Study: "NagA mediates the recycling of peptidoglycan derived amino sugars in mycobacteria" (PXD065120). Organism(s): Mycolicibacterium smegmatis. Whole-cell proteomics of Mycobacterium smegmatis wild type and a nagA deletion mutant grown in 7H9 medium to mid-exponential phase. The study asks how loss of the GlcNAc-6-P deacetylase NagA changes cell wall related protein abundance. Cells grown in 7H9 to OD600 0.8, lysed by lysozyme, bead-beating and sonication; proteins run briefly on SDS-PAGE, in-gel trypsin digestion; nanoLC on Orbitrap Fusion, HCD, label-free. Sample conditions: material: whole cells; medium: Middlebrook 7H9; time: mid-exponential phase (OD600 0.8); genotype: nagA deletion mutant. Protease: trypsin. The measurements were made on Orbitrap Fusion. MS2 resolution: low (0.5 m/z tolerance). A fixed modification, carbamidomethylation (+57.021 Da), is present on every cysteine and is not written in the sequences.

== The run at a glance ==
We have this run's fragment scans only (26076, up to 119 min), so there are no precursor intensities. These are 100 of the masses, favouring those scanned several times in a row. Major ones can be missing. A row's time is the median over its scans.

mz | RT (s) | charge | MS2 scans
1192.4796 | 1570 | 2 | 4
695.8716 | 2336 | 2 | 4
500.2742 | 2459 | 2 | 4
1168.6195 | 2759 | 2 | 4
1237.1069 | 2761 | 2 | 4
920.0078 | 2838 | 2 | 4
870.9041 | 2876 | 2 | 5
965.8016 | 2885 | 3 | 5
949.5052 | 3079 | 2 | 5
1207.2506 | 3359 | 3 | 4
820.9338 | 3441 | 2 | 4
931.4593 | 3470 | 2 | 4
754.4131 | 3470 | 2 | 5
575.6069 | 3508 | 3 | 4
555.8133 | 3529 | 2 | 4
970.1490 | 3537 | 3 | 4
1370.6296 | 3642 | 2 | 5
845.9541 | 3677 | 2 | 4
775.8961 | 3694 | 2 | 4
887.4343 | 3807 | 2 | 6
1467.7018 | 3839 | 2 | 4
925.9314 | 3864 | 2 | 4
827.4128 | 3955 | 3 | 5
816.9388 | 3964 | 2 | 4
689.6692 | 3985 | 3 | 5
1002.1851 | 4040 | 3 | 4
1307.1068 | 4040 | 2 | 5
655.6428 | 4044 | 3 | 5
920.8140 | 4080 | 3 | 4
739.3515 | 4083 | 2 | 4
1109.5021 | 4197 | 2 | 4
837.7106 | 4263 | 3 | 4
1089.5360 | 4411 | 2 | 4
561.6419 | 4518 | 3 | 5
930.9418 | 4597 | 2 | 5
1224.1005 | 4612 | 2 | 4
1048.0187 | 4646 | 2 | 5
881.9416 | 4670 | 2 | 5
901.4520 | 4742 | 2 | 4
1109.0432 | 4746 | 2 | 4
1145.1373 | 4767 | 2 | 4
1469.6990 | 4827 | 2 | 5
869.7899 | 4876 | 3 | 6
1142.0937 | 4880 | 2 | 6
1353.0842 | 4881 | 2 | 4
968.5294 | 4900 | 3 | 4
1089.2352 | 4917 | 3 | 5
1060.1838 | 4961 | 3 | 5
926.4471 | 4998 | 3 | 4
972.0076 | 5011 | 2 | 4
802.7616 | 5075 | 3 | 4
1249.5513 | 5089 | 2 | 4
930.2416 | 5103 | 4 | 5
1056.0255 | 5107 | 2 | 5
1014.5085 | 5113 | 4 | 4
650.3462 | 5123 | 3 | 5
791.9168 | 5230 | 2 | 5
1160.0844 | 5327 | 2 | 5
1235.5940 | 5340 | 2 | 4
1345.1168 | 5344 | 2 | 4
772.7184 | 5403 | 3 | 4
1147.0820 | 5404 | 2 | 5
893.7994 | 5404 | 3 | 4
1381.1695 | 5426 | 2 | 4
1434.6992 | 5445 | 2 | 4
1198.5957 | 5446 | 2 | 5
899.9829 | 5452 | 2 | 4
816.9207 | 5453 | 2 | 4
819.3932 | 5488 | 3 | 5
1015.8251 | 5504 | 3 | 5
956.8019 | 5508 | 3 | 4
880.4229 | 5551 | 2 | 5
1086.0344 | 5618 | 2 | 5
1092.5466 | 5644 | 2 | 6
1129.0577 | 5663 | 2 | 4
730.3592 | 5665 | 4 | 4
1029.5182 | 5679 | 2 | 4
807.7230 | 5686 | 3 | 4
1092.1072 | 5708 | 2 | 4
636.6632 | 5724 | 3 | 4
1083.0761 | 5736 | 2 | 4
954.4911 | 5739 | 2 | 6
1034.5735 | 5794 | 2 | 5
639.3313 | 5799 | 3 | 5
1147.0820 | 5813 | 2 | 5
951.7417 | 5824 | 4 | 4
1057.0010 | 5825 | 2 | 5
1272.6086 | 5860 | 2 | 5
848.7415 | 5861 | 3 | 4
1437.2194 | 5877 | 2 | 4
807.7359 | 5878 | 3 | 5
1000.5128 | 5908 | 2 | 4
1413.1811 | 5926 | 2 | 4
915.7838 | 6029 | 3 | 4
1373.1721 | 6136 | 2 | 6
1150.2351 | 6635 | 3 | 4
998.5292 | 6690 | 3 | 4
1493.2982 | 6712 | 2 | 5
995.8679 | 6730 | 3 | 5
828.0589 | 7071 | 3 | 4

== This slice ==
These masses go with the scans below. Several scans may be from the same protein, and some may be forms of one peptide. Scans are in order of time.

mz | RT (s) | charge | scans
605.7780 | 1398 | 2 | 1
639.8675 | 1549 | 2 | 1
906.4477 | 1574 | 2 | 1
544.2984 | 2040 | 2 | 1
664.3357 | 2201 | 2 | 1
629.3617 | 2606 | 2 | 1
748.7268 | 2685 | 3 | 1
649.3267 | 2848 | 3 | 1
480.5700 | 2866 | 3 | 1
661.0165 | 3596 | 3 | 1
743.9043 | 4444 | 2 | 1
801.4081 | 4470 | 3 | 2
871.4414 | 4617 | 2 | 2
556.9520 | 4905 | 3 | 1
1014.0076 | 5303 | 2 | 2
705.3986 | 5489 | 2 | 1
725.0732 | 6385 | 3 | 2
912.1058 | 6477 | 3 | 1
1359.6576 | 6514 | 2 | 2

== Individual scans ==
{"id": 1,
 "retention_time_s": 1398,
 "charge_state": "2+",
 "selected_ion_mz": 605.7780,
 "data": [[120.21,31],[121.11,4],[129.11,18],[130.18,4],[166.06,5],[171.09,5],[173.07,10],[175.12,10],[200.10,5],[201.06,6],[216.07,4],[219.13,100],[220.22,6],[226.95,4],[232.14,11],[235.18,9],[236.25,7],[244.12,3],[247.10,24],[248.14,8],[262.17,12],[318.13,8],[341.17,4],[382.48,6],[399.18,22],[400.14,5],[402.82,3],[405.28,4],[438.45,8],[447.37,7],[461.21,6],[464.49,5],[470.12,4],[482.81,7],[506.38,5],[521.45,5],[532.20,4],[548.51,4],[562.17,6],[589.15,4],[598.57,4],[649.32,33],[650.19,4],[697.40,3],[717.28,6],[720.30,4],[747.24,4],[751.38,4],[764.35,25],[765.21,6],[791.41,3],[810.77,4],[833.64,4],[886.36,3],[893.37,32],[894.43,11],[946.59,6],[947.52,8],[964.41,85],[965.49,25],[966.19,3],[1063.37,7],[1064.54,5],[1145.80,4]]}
ID: FVAEDSYHSR (confidence 99%)
Protein: Fumarate reductase/succinate dehydrogenase (MSMEI_3570, I7FMU0)
Assigned peaks: a2 = 219.13; y8 = 964.41; y5 = 649.32; y7 = 893.37; y6 = 764.35; y8 iso1 = 965.49; b2 = 247.10; y3 = 399.18; y2 = 262.17; y7 iso1 = 894.43; y1 = 175.12; b3 = 318.13; y7-H2O^2 = 438.45; y8^2 = 482.81; y6 iso1 = 765.21; y3 iso1 = 400.14; y9^2 = 532.20; y6-NH3 = 747.24; y5 iso1 = 650.19; y2-H2O = 244.12

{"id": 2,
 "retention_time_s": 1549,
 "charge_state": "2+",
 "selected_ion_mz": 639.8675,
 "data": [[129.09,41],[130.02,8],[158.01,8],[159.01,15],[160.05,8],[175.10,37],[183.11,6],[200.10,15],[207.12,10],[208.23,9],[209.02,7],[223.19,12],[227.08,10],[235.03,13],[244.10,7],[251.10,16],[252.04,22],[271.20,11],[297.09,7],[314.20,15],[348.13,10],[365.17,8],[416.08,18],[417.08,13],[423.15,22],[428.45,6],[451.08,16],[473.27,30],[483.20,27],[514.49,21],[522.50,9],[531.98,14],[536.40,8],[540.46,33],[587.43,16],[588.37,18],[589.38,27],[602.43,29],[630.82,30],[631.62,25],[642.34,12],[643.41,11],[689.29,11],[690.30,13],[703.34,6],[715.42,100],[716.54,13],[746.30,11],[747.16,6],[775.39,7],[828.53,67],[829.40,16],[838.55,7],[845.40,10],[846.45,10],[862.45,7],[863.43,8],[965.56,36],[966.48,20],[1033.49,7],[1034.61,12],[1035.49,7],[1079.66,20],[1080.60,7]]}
ID: KAVVVHGANDLR (confidence 45%); or none of these (confidence 55%)
Protein: L-idonate 5-dehydrogenase (MSMEG_2914, A0QWE4), if the peptide is right
Assigned peaks: y1 = 175.10; y10^2 = 540.46; p-H2O^2 = 630.82; y10 = 1079.66; y5 = 588.37; b2 = 200.10; a3 or y2-NH3 = 271.20; y1-NH3 = 158.01; y8-H2O = 863.43; y10 iso1 = 1080.60; b2-NH3 = 183.11

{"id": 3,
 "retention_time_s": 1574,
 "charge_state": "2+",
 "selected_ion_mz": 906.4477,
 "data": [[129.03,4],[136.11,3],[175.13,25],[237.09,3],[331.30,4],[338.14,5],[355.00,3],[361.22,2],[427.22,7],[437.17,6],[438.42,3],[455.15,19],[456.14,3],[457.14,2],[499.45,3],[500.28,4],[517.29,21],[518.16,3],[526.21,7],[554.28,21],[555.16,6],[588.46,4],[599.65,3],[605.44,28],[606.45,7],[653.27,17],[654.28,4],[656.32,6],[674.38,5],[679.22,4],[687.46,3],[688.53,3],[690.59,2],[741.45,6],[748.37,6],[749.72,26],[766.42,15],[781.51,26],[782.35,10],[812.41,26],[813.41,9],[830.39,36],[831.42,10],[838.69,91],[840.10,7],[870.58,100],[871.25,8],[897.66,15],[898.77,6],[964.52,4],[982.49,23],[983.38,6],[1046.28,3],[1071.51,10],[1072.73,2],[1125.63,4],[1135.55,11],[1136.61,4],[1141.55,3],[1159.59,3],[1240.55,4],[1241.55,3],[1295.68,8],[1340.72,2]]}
ID: SETHVVITDPTDGERR (confidence 99%)
Protein: Phosphoenolpyruvate transferase (fbiA, A0QTG2)
Assigned peaks: y7 = 830.39; y7-H2O = 812.41; y1 = 175.13; b9 = 982.49; b5 = 554.28; y4 = 517.29; b4 = 455.15; b6 = 653.27; b7 = 766.42; p-H2O^2 = 897.66; y7 iso1 = 831.42; b12 = 1295.68; a5 = 526.21; a4 = 427.22; b4-H2O = 437.17; b7-H2O = 748.37; b9 iso1 = 983.38; b5 iso1 = 555.16; b6 iso1 = 654.28; y11-H2O = 1240.55; y4-NH3 = 500.28; b9-H2O = 964.52; y2 = 331.30; b4 iso1 = 456.14; y4 iso1 = 518.16; y10-H2O = 1141.55; y10 = 1159.59; y12-NH3 = 1340.72

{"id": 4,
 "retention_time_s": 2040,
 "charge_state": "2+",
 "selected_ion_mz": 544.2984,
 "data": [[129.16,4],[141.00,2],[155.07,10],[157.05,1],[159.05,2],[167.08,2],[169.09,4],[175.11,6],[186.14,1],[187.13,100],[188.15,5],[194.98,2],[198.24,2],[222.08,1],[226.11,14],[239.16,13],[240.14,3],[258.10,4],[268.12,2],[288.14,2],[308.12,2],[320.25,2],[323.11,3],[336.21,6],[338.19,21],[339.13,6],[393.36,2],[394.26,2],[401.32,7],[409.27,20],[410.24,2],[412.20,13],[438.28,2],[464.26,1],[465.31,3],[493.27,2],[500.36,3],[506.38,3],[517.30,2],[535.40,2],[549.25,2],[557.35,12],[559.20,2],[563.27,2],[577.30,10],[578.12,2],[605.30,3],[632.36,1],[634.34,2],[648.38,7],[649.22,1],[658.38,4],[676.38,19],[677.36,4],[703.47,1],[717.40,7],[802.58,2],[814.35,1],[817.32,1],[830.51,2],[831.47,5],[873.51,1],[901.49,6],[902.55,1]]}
ID: THVAPAVPGAPA (confidence 99%)
Protein: Ribose-5-phosphate isomerase B (MSMEI_4566, I7FQK1)
Assigned peaks: y2 = 187.13; b3 = 338.19; b4 = 409.27; b7 = 676.38; y5 = 412.20; b2 = 239.16; b6 = 577.30; a7 = 648.38; b10 = 901.49; y10-H2O = 831.47; y3 = 258.10; b7-H2O = 658.38; b7 iso1 = 677.36; y2-H2O = 169.09; b5 = 506.38; b4 iso1 = 410.24; b9 = 830.51; p-H2O^2 = 535.40; b6 iso1 = 578.12; b10 iso1 = 902.55

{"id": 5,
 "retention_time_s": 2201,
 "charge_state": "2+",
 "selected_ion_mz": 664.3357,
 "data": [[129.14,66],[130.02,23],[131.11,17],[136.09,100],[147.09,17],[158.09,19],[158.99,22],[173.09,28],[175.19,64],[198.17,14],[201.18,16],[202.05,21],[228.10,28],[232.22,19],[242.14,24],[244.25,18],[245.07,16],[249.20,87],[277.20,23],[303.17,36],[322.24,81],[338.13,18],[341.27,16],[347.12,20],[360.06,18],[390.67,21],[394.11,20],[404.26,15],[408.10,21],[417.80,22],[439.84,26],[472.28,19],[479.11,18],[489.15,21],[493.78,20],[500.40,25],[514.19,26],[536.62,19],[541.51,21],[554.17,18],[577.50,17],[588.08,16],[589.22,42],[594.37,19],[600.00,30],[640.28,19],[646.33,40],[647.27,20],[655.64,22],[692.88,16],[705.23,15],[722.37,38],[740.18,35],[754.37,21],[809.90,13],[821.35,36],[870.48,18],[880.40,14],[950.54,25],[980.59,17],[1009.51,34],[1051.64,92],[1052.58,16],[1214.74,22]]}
ID: IYTEVNNGVYR (confidence 99%)
Protein: Glutathione S-transferase (MSMEG_5695, A0R440)
Assigned peaks: Y immonium = 136.09; y9 = 1051.64; a2 = 249.20; y1 = 175.19; y6 = 722.37; y7 = 821.35; y8 = 950.54; b2 = 277.20; y10 = 1214.74; p-H2O^2 = 655.64; y2 = 338.13; y9 iso1 = 1052.58

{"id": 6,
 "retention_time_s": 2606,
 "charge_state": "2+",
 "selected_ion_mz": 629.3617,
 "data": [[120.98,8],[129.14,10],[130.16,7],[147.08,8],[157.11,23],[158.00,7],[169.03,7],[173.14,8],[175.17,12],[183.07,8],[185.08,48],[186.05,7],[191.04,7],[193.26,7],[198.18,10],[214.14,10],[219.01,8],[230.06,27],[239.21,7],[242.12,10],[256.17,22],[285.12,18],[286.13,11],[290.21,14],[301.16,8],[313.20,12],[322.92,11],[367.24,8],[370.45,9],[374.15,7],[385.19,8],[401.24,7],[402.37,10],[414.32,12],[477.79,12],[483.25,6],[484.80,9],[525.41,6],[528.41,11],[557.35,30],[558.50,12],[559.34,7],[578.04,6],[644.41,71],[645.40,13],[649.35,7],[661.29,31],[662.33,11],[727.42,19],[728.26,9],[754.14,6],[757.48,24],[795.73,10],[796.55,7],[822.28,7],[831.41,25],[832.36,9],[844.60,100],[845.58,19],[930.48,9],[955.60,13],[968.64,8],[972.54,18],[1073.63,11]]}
ID: LATQSISPATLR (confidence 99%)
Protein: Cell division control protein Cdc48 (MSMEG_0858, A0QQS4)
Assigned peaks: y8 = 844.60; y6 = 644.41; b2 = 185.08; y5 = 557.35; y7 = 757.48; a2 or y1-H2O = 157.11; y8 iso1 = 845.58; y9 = 972.54; y6 iso1 = 645.40; y1 = 175.17; y5 iso1 = 558.50; b4 = 414.32; y6^2 = 322.92; y10 = 1073.63; b5-H2O = 483.25

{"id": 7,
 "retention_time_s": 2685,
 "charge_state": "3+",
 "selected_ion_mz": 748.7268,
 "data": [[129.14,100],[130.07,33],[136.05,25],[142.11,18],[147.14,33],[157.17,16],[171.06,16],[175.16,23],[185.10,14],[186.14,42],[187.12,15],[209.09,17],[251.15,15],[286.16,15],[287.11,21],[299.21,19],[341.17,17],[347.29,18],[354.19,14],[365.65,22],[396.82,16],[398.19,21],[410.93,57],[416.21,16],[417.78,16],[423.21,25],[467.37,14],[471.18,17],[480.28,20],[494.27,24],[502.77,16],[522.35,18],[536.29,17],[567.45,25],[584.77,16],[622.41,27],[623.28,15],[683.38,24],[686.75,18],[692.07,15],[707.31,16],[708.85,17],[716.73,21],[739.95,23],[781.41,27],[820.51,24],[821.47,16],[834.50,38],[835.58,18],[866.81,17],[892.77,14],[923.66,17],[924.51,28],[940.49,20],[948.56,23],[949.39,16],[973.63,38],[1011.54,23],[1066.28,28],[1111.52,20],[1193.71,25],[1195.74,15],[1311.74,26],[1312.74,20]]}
ID: IGKVDAVHIAEYNPDKFAEK (confidence 99%)
Protein: Base excision DNA repair protein, HhH-GPD family protein (MSMEG_5156, A0R2L4)
Assigned peaks: y1-H2O = 129.14; b8^2 = 410.93; y17^2 = 973.63; y7 = 834.50; y1 = 147.14; y19^2 = 1066.28; y5 = 622.41; y13^2 = 781.41; y11 = 1311.74; Y immonium = 136.05; b11^2 or b6-NH3 = 567.45; y4 = 494.27; b8 = 820.51; b7 = 683.38; y8 = 948.56; b4 = 398.19; b17-H2O^2 = 940.49; y9 = 1111.52; y11 iso1 = 1312.74; b3 = 299.21; y3 = 347.29; y7 iso1 = 835.58; b10^2 = 502.77; b2 = 171.06; b8 iso1 = 821.47; y8 iso1 = 949.39; y7^2 = 417.78; b9^2 = 467.37

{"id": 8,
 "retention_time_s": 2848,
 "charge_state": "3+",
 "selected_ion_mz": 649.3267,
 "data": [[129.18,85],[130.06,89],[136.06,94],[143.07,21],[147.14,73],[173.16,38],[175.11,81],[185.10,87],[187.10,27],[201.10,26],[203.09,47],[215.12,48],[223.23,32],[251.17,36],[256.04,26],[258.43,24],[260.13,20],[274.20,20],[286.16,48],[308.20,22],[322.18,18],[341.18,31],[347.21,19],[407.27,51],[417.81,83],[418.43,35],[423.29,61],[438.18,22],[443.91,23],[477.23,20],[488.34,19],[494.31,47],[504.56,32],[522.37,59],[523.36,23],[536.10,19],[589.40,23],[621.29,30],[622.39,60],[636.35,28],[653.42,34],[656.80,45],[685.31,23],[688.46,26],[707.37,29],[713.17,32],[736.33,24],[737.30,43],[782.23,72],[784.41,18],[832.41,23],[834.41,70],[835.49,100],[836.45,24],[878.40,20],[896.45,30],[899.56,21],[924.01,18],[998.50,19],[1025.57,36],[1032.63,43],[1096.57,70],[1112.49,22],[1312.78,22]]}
Relative to scan 7, the neutral mass is about 298.20 Da lighter. Recurring here: that scan's y1, y3, y4, y5 and y7. Moved by the same mass: scan 7's b8 to 522.37 (b5 here).
ID: VDAVHIAEYNPDKFAEK (confidence 99%)
Protein: Base excision DNA repair protein, HhH-GPD family protein (MSMEG_5156, A0R2L4)
Assigned peaks: b8 = 835.49; Y immonium = 136.06; y1-H2O = 129.18; y1 = 147.14; y7 = 834.41; y5 = 622.39; b5 = 522.37; b2 = 215.12; b3 = 286.16; y4 = 494.31; y11^2 = 656.80; y6 = 737.30; b8^2 = 418.43; y12^2 = 713.17; y10^2 = 621.29; a2 = 187.10; b7-H2O = 688.46; b8 iso1 = 836.45; b5 iso1 = 523.36; b10 = 1112.49; y11^3 = 438.18; y4-NH3 = 477.23; b9 = 998.50; y3 = 347.21; y16^2 = 924.01

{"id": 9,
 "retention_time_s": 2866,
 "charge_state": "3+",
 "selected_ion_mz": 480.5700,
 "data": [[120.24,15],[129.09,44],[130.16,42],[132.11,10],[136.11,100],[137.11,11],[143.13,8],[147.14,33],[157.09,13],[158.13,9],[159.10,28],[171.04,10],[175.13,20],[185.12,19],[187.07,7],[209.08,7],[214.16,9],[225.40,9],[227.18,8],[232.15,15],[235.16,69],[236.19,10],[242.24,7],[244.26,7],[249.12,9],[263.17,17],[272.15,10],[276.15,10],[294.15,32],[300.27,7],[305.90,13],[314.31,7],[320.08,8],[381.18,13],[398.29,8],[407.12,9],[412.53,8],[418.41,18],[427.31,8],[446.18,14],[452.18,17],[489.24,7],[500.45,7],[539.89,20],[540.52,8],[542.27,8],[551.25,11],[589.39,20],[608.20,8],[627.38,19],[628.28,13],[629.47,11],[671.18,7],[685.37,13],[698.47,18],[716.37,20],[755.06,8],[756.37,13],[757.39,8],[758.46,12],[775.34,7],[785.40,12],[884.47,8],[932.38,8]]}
ID: VYVGADHAGFEFK (confidence 99%)
Protein: Ribose-5-phosphate isomerase B (MSMEI_4566, I7FQK1)
Assigned peaks: Y immonium = 136.11; a2 = 235.16; y1-H2O = 129.09; y1 = 147.14; y2 = 294.15; y10^2 = 539.89; y11^2 = 589.39; y5 = 627.38; y6 = 698.47; y7^2 = 418.41; b2 = 263.17; F immonium = 120.24; y2-H2O = 276.15; b8^2 = 407.12; b8-H2O^2 = 398.29; y8-H2O = 932.38; y5^2 = 314.31; b10-H2O^2 = 500.45; y12^2 = 671.18

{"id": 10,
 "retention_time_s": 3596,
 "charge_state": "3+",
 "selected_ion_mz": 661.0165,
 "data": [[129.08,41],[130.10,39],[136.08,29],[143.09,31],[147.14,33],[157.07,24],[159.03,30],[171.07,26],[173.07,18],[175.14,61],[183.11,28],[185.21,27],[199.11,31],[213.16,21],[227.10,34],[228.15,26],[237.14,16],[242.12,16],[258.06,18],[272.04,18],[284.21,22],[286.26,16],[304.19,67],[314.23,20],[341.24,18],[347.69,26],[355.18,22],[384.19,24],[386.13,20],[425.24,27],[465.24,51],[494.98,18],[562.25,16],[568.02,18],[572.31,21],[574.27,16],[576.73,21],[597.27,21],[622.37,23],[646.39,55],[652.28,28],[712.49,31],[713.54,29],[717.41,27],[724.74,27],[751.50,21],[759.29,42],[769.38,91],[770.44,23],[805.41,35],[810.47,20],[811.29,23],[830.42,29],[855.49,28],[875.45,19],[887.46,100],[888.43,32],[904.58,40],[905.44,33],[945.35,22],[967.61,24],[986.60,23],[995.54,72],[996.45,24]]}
ID: RVVELDGPEVGALQVDER (confidence 99%)
Protein: Cell division control protein Cdc48 (MSMEG_0858, A0QQS4)
Assigned peaks: y8 = 887.46; b7 = 769.38; b9 = 995.54; y2 = 304.19; y1 = 175.14; y5 = 646.39; y6 = 759.29; a1 = 129.08; y8 iso1 = 888.43; b6 = 712.49; y7 = 830.42; b9 iso1 = 996.45; y9 = 986.60; b7 iso1 = 770.44; b3 = 355.18; b7-H2O = 751.50

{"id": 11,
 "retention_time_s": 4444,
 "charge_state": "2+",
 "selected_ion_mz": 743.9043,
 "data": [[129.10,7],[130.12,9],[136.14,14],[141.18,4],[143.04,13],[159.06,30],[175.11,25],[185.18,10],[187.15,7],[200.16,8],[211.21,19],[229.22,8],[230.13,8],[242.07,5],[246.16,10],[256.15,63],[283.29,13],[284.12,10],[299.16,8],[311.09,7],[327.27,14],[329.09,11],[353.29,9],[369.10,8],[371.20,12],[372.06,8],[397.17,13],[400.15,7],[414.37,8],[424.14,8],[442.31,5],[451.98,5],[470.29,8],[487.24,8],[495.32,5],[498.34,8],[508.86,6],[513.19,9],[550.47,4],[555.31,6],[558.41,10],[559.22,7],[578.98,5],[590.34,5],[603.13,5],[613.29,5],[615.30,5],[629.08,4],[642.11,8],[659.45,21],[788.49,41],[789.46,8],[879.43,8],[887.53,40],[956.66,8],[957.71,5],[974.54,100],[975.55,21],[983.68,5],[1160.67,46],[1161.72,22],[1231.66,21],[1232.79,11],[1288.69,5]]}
ID: AALAWSVETAQLAR (confidence 99%)
Protein: Ribose-5-phosphate isomerase B (MSMEI_4566, I7FQK1)
Assigned peaks: y9 = 974.54; b3 = 256.15; y10 = 1160.67; y7 = 788.49; y8 = 887.53; W immonium = 159.06; y1 = 175.11; y10 iso1 = 1161.72; y11 = 1231.66; y9 iso1 = 975.55; y6 = 659.45; b4 = 327.27; b2 = 143.04; y11 iso1 = 1232.79; y2 = 246.16; y5 = 558.41; b5 = 513.19; y4 = 487.24; y2-NH3 = 229.22; y7 iso1 = 789.46; y4-NH3 = 470.29; a4 = 299.16; b5-H2O = 495.32

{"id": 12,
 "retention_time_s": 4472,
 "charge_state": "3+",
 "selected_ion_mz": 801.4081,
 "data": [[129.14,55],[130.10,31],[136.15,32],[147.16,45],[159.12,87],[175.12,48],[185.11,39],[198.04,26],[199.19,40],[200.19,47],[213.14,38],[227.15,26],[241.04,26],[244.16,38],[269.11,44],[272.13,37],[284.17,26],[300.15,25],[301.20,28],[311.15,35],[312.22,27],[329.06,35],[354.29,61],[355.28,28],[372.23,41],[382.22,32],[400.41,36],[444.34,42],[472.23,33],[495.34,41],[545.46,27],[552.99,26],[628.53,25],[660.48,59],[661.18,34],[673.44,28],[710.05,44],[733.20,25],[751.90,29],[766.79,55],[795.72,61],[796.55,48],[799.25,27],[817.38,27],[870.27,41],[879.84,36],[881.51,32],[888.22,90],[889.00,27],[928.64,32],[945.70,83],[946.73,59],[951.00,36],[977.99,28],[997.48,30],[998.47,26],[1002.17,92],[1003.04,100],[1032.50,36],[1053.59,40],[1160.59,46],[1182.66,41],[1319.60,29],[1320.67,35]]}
ID: AGTGLLDGWLVHEGDHAQIEGVK (confidence 99%)
Protein: Phosphoenolpyruvate transferase (fbiA, A0QTG2)
Assigned peaks: y18^2 = 1002.17; y16^2 = 888.22; W immonium = 159.12; y17^2 = 945.70; p-H2O^3 = 795.72; y12^2 = 660.48; y14^2 = 766.79; b2 = 129.14; y1 = 147.16; y13^2 = 710.05; y11 = 1182.66; y10 = 1053.59; b5 = 400.41; y8 = 881.51; y12 = 1319.60; y6 = 673.44; y5 = 545.46; b7 = 628.53

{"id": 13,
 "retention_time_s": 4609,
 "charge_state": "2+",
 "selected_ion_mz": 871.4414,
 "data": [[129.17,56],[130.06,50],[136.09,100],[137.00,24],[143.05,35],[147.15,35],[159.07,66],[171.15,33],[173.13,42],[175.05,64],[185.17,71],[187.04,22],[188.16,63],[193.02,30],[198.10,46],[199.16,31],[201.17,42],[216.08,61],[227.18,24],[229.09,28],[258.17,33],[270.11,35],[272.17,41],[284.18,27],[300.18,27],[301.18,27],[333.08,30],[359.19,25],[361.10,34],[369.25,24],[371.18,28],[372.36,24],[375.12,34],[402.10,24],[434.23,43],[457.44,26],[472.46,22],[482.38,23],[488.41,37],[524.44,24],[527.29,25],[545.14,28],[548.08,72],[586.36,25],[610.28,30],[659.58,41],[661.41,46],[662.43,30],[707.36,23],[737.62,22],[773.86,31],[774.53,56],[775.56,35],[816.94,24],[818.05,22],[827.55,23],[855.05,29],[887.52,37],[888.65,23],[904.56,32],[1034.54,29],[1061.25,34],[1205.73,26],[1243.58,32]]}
ID: NTYGTGNFLLLNTGEK (confidence 99%)
Protein: Glycerol kinase (glpK, I7GG85)
Assigned peaks: Y immonium = 136.09; a2 = 188.16; b2 = 216.08; y7 = 774.53; y1-H2O = 129.17; b2-H2O = 198.10; y6 = 661.41; y4 = 434.23; y8 = 887.52; y1 = 147.15; y7 iso1 = 775.56; b3-H2O = 361.10; y3 = 333.08; y9 = 1034.54; y11 = 1205.73; y8 iso1 = 888.65

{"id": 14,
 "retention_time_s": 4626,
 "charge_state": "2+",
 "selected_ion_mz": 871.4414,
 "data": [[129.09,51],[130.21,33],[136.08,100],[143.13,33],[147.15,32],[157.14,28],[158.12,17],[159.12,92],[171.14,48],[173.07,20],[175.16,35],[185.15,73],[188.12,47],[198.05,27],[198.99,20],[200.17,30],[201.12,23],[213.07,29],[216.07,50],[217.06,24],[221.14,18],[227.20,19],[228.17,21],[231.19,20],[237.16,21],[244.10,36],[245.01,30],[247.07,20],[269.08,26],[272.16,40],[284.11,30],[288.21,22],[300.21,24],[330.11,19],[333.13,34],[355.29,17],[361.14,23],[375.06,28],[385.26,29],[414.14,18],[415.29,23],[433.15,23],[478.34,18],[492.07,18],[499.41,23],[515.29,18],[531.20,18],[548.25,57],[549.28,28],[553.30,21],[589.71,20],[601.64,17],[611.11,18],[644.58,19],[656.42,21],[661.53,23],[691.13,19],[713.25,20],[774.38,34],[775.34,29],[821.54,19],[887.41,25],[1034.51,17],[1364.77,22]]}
Same precursor as scan 13 and at about the same time. Shared peaks include that scan's b2, y1, y3, y7, y8 and y9.
ID: NTYGTGNFLLLNTGEK (confidence 99%)
Protein: Glycerol kinase (glpK, I7GG85)
Assigned peaks: Y immonium = 136.08; y5 = 548.25; y1-H2O = 129.09; b2 = 216.07; a2 = 188.12; y7 = 774.38; y3 = 333.13; y1 = 147.15; y5 iso1 = 549.28; b2-H2O = 198.05; y8 = 887.41; b3-H2O = 361.14; y5-NH3 = 531.20; y9 = 1034.51

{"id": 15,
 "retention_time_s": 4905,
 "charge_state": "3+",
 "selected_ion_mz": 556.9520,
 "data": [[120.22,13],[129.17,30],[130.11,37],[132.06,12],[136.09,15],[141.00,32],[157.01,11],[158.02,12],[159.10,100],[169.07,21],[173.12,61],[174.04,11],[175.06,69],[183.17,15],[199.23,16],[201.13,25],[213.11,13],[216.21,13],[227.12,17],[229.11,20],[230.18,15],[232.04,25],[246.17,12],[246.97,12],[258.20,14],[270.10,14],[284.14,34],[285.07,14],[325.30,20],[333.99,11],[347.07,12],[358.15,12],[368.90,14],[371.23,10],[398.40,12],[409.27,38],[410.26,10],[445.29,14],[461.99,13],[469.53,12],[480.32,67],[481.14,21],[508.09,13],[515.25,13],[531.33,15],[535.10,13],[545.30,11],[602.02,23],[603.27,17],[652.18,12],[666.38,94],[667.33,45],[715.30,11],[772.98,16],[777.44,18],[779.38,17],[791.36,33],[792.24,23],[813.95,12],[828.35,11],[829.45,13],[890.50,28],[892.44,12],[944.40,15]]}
ID: SKLSEMDVLWAYAR (confidence 99%)
Protein: Glutathione S-transferase (MSMEG_5695, A0R440)
Assigned peaks: W immonium = 159.10; y5 = 666.38; y1 = 175.06; y4 = 480.32; y5 iso1 = 667.33; y3 = 409.27; b7 or y13^2 = 791.36; b8 = 890.50; y4 iso1 = 481.14; y6 = 779.38; Y immonium = 136.09; b2 = 216.21; y2 = 246.17; b5 = 545.30; y3 iso1 = 410.26

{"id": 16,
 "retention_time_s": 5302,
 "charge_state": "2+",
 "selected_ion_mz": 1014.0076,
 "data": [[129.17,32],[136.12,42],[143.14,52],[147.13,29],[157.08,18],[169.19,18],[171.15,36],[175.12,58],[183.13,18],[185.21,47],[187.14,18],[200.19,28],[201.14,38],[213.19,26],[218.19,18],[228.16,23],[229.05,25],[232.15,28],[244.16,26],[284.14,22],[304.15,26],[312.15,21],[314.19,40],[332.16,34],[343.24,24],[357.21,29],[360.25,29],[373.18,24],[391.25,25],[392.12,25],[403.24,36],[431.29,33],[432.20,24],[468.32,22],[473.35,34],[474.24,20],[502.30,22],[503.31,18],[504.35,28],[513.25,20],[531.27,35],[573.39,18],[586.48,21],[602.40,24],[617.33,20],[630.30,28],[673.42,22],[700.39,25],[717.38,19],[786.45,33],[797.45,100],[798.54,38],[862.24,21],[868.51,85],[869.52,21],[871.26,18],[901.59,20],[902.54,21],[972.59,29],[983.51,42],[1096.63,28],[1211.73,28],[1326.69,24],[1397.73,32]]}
ID: AGAPSFVADDLDAPPVLSER (confidence 99%)
Protein: (2Fe-2S)-binding protein (MSMEI_0669, I7G3S0)
Assigned peaks: y7 = 797.45; y8 = 868.51; y1 = 175.12; y9 = 983.51; y7 iso1 = 798.54; b6 = 531.27; y13 = 1397.73; b2 = 129.17; y11 = 1211.73; y10 = 1096.63; b3 = 200.19; b7 = 630.30; y4 = 504.35; y2 = 304.15; y3 = 391.25; y6 = 700.39; a7 = 602.40; y12 = 1326.69; y3-H2O = 373.18; a8 = 673.42; y8 iso1 = 869.52; b6-H2O = 513.25; y1-H2O = 157.08; b3-NH3 = 183.13

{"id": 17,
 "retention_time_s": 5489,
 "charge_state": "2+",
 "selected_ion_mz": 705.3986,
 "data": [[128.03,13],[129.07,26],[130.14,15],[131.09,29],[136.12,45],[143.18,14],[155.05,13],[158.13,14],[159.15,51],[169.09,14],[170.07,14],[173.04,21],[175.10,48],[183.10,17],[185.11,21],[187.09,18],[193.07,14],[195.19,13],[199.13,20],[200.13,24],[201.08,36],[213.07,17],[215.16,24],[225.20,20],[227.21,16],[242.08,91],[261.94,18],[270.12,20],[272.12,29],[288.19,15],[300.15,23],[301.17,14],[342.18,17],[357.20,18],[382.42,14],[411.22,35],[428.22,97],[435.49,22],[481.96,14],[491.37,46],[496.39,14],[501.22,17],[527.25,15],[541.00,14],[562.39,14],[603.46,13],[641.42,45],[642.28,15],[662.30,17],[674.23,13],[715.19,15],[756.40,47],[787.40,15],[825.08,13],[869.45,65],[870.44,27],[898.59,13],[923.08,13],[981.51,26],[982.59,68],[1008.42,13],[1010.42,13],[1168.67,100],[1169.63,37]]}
ID: IQWILDNVPGVR (confidence 99%)
Protein: Glycerol kinase (glpK, I7GG85)
Assigned peaks: y10 = 1168.67; y4 or b3 = 428.22; b2 = 242.08; y9 = 982.59; y8 = 869.45; W immonium = 159.15; y1 = 175.10; y7 = 756.40; y6 = 641.42; y10 iso1 = 1169.63; b3-NH3 = 411.22; y8 iso1 = 870.44; y8^2 = 435.49; b2-NH3 = 225.20; y6 iso1 = 642.28; y5 = 527.25; y1-NH3 = 158.13

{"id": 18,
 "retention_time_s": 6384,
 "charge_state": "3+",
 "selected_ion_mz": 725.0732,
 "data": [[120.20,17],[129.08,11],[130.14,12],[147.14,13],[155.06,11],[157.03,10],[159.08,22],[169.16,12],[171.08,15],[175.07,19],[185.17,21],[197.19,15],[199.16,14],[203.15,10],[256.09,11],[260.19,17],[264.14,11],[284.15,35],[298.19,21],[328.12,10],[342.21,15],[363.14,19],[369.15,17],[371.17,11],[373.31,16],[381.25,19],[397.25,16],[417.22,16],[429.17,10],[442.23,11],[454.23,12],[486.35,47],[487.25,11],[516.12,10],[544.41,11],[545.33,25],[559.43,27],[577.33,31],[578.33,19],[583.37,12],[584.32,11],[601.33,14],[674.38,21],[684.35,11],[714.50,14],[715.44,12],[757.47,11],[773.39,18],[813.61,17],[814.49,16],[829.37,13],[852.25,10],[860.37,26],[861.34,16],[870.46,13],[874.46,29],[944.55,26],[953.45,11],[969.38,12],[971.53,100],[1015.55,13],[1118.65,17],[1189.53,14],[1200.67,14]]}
ID: GHSVPVPGELGGAAMVIDLLLK (confidence 99%)
Protein: Fumarate reductase/succinate dehydrogenase (MSMEI_3570, I7FMU0)
Assigned peaks: y4 = 486.35; b6 = 577.33; b9 = 860.37; y8 = 944.55; b7 = 674.38; b4 = 381.25; b4-H2O = 363.14; y7 = 813.61; y2 = 260.19; y3 = 373.31; b9 iso1 = 861.34; y6 = 714.50; y5 or y12^2 = 601.33; y12 = 1200.67; y1 = 147.14; y9 = 1015.55; y1-NH3 = 130.14; y5-H2O = 583.37; b3-H2O = 264.14; y1-H2O = 129.08; b12^2 = 544.41; b11^2 = 516.12

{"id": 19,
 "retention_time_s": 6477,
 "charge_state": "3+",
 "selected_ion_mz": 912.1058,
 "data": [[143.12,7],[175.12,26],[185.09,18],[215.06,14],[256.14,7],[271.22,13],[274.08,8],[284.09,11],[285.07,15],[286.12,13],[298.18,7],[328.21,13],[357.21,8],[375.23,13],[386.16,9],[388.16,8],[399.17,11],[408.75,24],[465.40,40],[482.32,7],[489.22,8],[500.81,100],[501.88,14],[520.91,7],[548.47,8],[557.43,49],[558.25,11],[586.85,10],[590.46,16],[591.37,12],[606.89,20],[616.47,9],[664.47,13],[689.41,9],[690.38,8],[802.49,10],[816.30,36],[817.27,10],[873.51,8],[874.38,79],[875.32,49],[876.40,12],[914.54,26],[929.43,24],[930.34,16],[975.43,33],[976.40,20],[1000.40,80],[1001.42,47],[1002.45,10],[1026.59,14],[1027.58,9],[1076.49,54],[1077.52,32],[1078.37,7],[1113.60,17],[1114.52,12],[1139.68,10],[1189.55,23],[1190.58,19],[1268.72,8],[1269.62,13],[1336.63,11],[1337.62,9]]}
ID: M(ox)HTTEEALAIVDAFLTTPWSEAER (confidence 99%)
Protein: Ribose-5-phosphate isomerase B (MSMEI_4566, I7FQK1)
Assigned peaks: b9^2 = 500.81; b9 = 1000.40; y7 = 874.38; y9 = 1076.49; b10^2 = 557.43; y7 iso1 = 875.32; b9 iso1 = 1001.42; b8^2 = 465.40; b7 = 816.30; y8 = 975.43; y9 iso1 = 1077.52; y1 = 175.12; b8 = 929.43; b7^2 = 408.75; y10 = 1189.55; y8 iso1 = 976.40; b11^2 = 606.89; y10 iso1 = 1190.58; b10 = 1113.60; b8 iso1 = 930.34; b2 = 285.07; b12^2 = 664.47; y3 = 375.23; b10 iso1 = 1114.52; y11 = 1336.63; y14-H2O^2 = 802.49; b7 iso1 = 817.27; y11 iso1 = 1337.62; b3 = 386.16; y3-H2O = 357.21; b2^2 = 143.12

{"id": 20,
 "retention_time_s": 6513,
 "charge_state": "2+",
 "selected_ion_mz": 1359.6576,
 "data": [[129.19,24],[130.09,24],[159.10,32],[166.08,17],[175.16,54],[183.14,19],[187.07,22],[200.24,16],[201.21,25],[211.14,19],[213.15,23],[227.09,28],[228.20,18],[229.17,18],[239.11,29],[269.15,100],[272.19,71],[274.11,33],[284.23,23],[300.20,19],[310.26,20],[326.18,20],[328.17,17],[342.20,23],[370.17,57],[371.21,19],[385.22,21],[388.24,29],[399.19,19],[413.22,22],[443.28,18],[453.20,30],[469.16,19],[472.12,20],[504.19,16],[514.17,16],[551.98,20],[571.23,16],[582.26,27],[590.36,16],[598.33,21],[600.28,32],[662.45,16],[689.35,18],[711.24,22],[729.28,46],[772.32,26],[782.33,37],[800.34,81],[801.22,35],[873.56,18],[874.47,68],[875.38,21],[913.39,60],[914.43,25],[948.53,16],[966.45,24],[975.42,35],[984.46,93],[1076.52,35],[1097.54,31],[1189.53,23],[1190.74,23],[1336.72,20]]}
Relative to scan 19, this peptide measures about 15.99 Da lighter. Recurring here: scan 19's y1, y7, y8, y9, y10 and y11. Moved by the same mass: that scan's b2 to 269.15, b3 to 370.17, b7 to 800.34, b8 to 913.39, b9 to 984.46.
ID: MHTTEEALAIVDAFLTTPWSEAER (confidence 99%)
Protein: Ribose-5-phosphate isomerase B (MSMEI_4566, I7FQK1)
Assigned peaks: b2 = 269.15; b9 = 984.46; b7 = 800.34; y7 = 874.47; b8 = 913.39; b3 = 370.17; y1 = 175.16; b6 = 729.28; b7-H2O = 782.33; b7 iso1 = 801.22; y9 = 1076.52; y8 = 975.42; b5 = 600.28; W immonium = 159.10; b10 = 1097.54; b4-H2O = 453.20; b5-H2O = 582.26; a7 = 772.32; b8 iso1 = 914.43; b9-H2O = 966.45; y10 = 1189.53; a3 = 342.20; b6-H2O = 711.24; y7 iso1 = 875.38; y11 = 1336.72; b3 iso1 = 371.21; a4 = 443.28; y4 = 504.19

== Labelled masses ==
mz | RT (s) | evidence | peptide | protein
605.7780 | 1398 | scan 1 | FVAEDSYHSR | Fumarate reductase/succinate dehydrogenase (I7FMU0)
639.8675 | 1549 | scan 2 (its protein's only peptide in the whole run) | KAVVVHGANDLR (only a guess) | L-idonate 5-dehydrogenase (A0QWE4), if the peptide is right (rests on one peptide)
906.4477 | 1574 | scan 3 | SETHVVITDPTDGERR | fbiA
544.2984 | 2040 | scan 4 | THVAPAVPGAPA | Ribose-5-phosphate isomerase B (I7FQK1)
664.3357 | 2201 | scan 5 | IYTEVNNGVYR | Glutathione S-transferase (A0R440)
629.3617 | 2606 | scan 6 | LATQSISPATLR | Cell division control protein Cdc48 (A0QQS4)
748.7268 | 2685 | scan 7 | IGKVDAVHIAEYNPDKFAEK | Base excision DNA repair protein, HhH-GPD family protein (A0R2L4)
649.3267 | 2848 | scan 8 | VDAVHIAEYNPDKFAEK | Base excision DNA repair protein, HhH-GPD family protein (A0R2L4)
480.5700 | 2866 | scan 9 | VYVGADHAGFEFK | Ribose-5-phosphate isomerase B (I7FQK1)
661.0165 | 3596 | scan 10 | RVVELDGPEVGALQVDER | Cell division control protein Cdc48 (A0QQS4)
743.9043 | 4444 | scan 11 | AALAWSVETAQLAR | Ribose-5-phosphate isomerase B (I7FQK1)
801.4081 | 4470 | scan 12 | AGTGLLDGWLVHEGDHAQIEGVK | fbiA
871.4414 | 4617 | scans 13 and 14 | NTYGTGNFLLLNTGEK | glpK
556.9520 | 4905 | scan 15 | SKLSEMDVLWAYAR | Glutathione S-transferase (A0R440)
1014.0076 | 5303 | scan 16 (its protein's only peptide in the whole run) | AGAPSFVADDLDAPPVLSER | (2Fe-2S)-binding protein (I7G3S0) (rests on one peptide)
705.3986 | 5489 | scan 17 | IQWILDNVPGVR | glpK
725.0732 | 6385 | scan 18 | GHSVPVPGELGGAAMVIDLLLK | Fumarate reductase/succinate dehydrogenase (I7FMU0)
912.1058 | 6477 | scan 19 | M(ox)HTTEEALAIVDAFLTTPWSEAER | Ribose-5-phosphate isomerase B (I7FQK1)
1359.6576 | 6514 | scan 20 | MHTTEEALAIVDAFLTTPWSEAER | Ribose-5-phosphate isomerase B (I7FQK1)

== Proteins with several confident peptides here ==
- Scans 1 and 18: 2 peptides of Fumarate reductase/succinate dehydrogenase (MSMEI_3570, I7FMU0). These scans cover residues 166-187 and 320-329 of its 499 residues.
- Scans 3 and 12: 2 peptides of Phosphoenolpyruvate transferase (fbiA, A0QTG2). These scans cover residues 146-161 and 276-298 of its 327 residues.
- Scans 4, 9, 11, 19 and 20: 4 peptides of Ribose-5-phosphate isomerase B (MSMEI_4566, I7FQK1). These scans cover residues 3-15, 84-97, 111-134 and 148-159 of its 159 residues.
- Scans 5 and 15: 2 peptides of Glutathione S-transferase (MSMEG_5695, A0R440). These scans cover residues 173-183 and 249-262 of its 341 residues.
- Scans 6 and 10: 2 peptides of Cell division control protein Cdc48 (MSMEG_0858, A0QQS4). These scans cover residues 120-131 and 288-305 of its 745 residues.
- Scans 7 and 8: 2 peptides of Base excision DNA repair protein, HhH-GPD family protein (MSMEG_5156, A0R2L4). These scans cover residues 49-68 of its 193 residues.
- Scans 13, 14 and 17: 2 peptides of Glycerol kinase (glpK, I7GG85). These scans cover residues 156-167 and 283-298 of its 521 residues.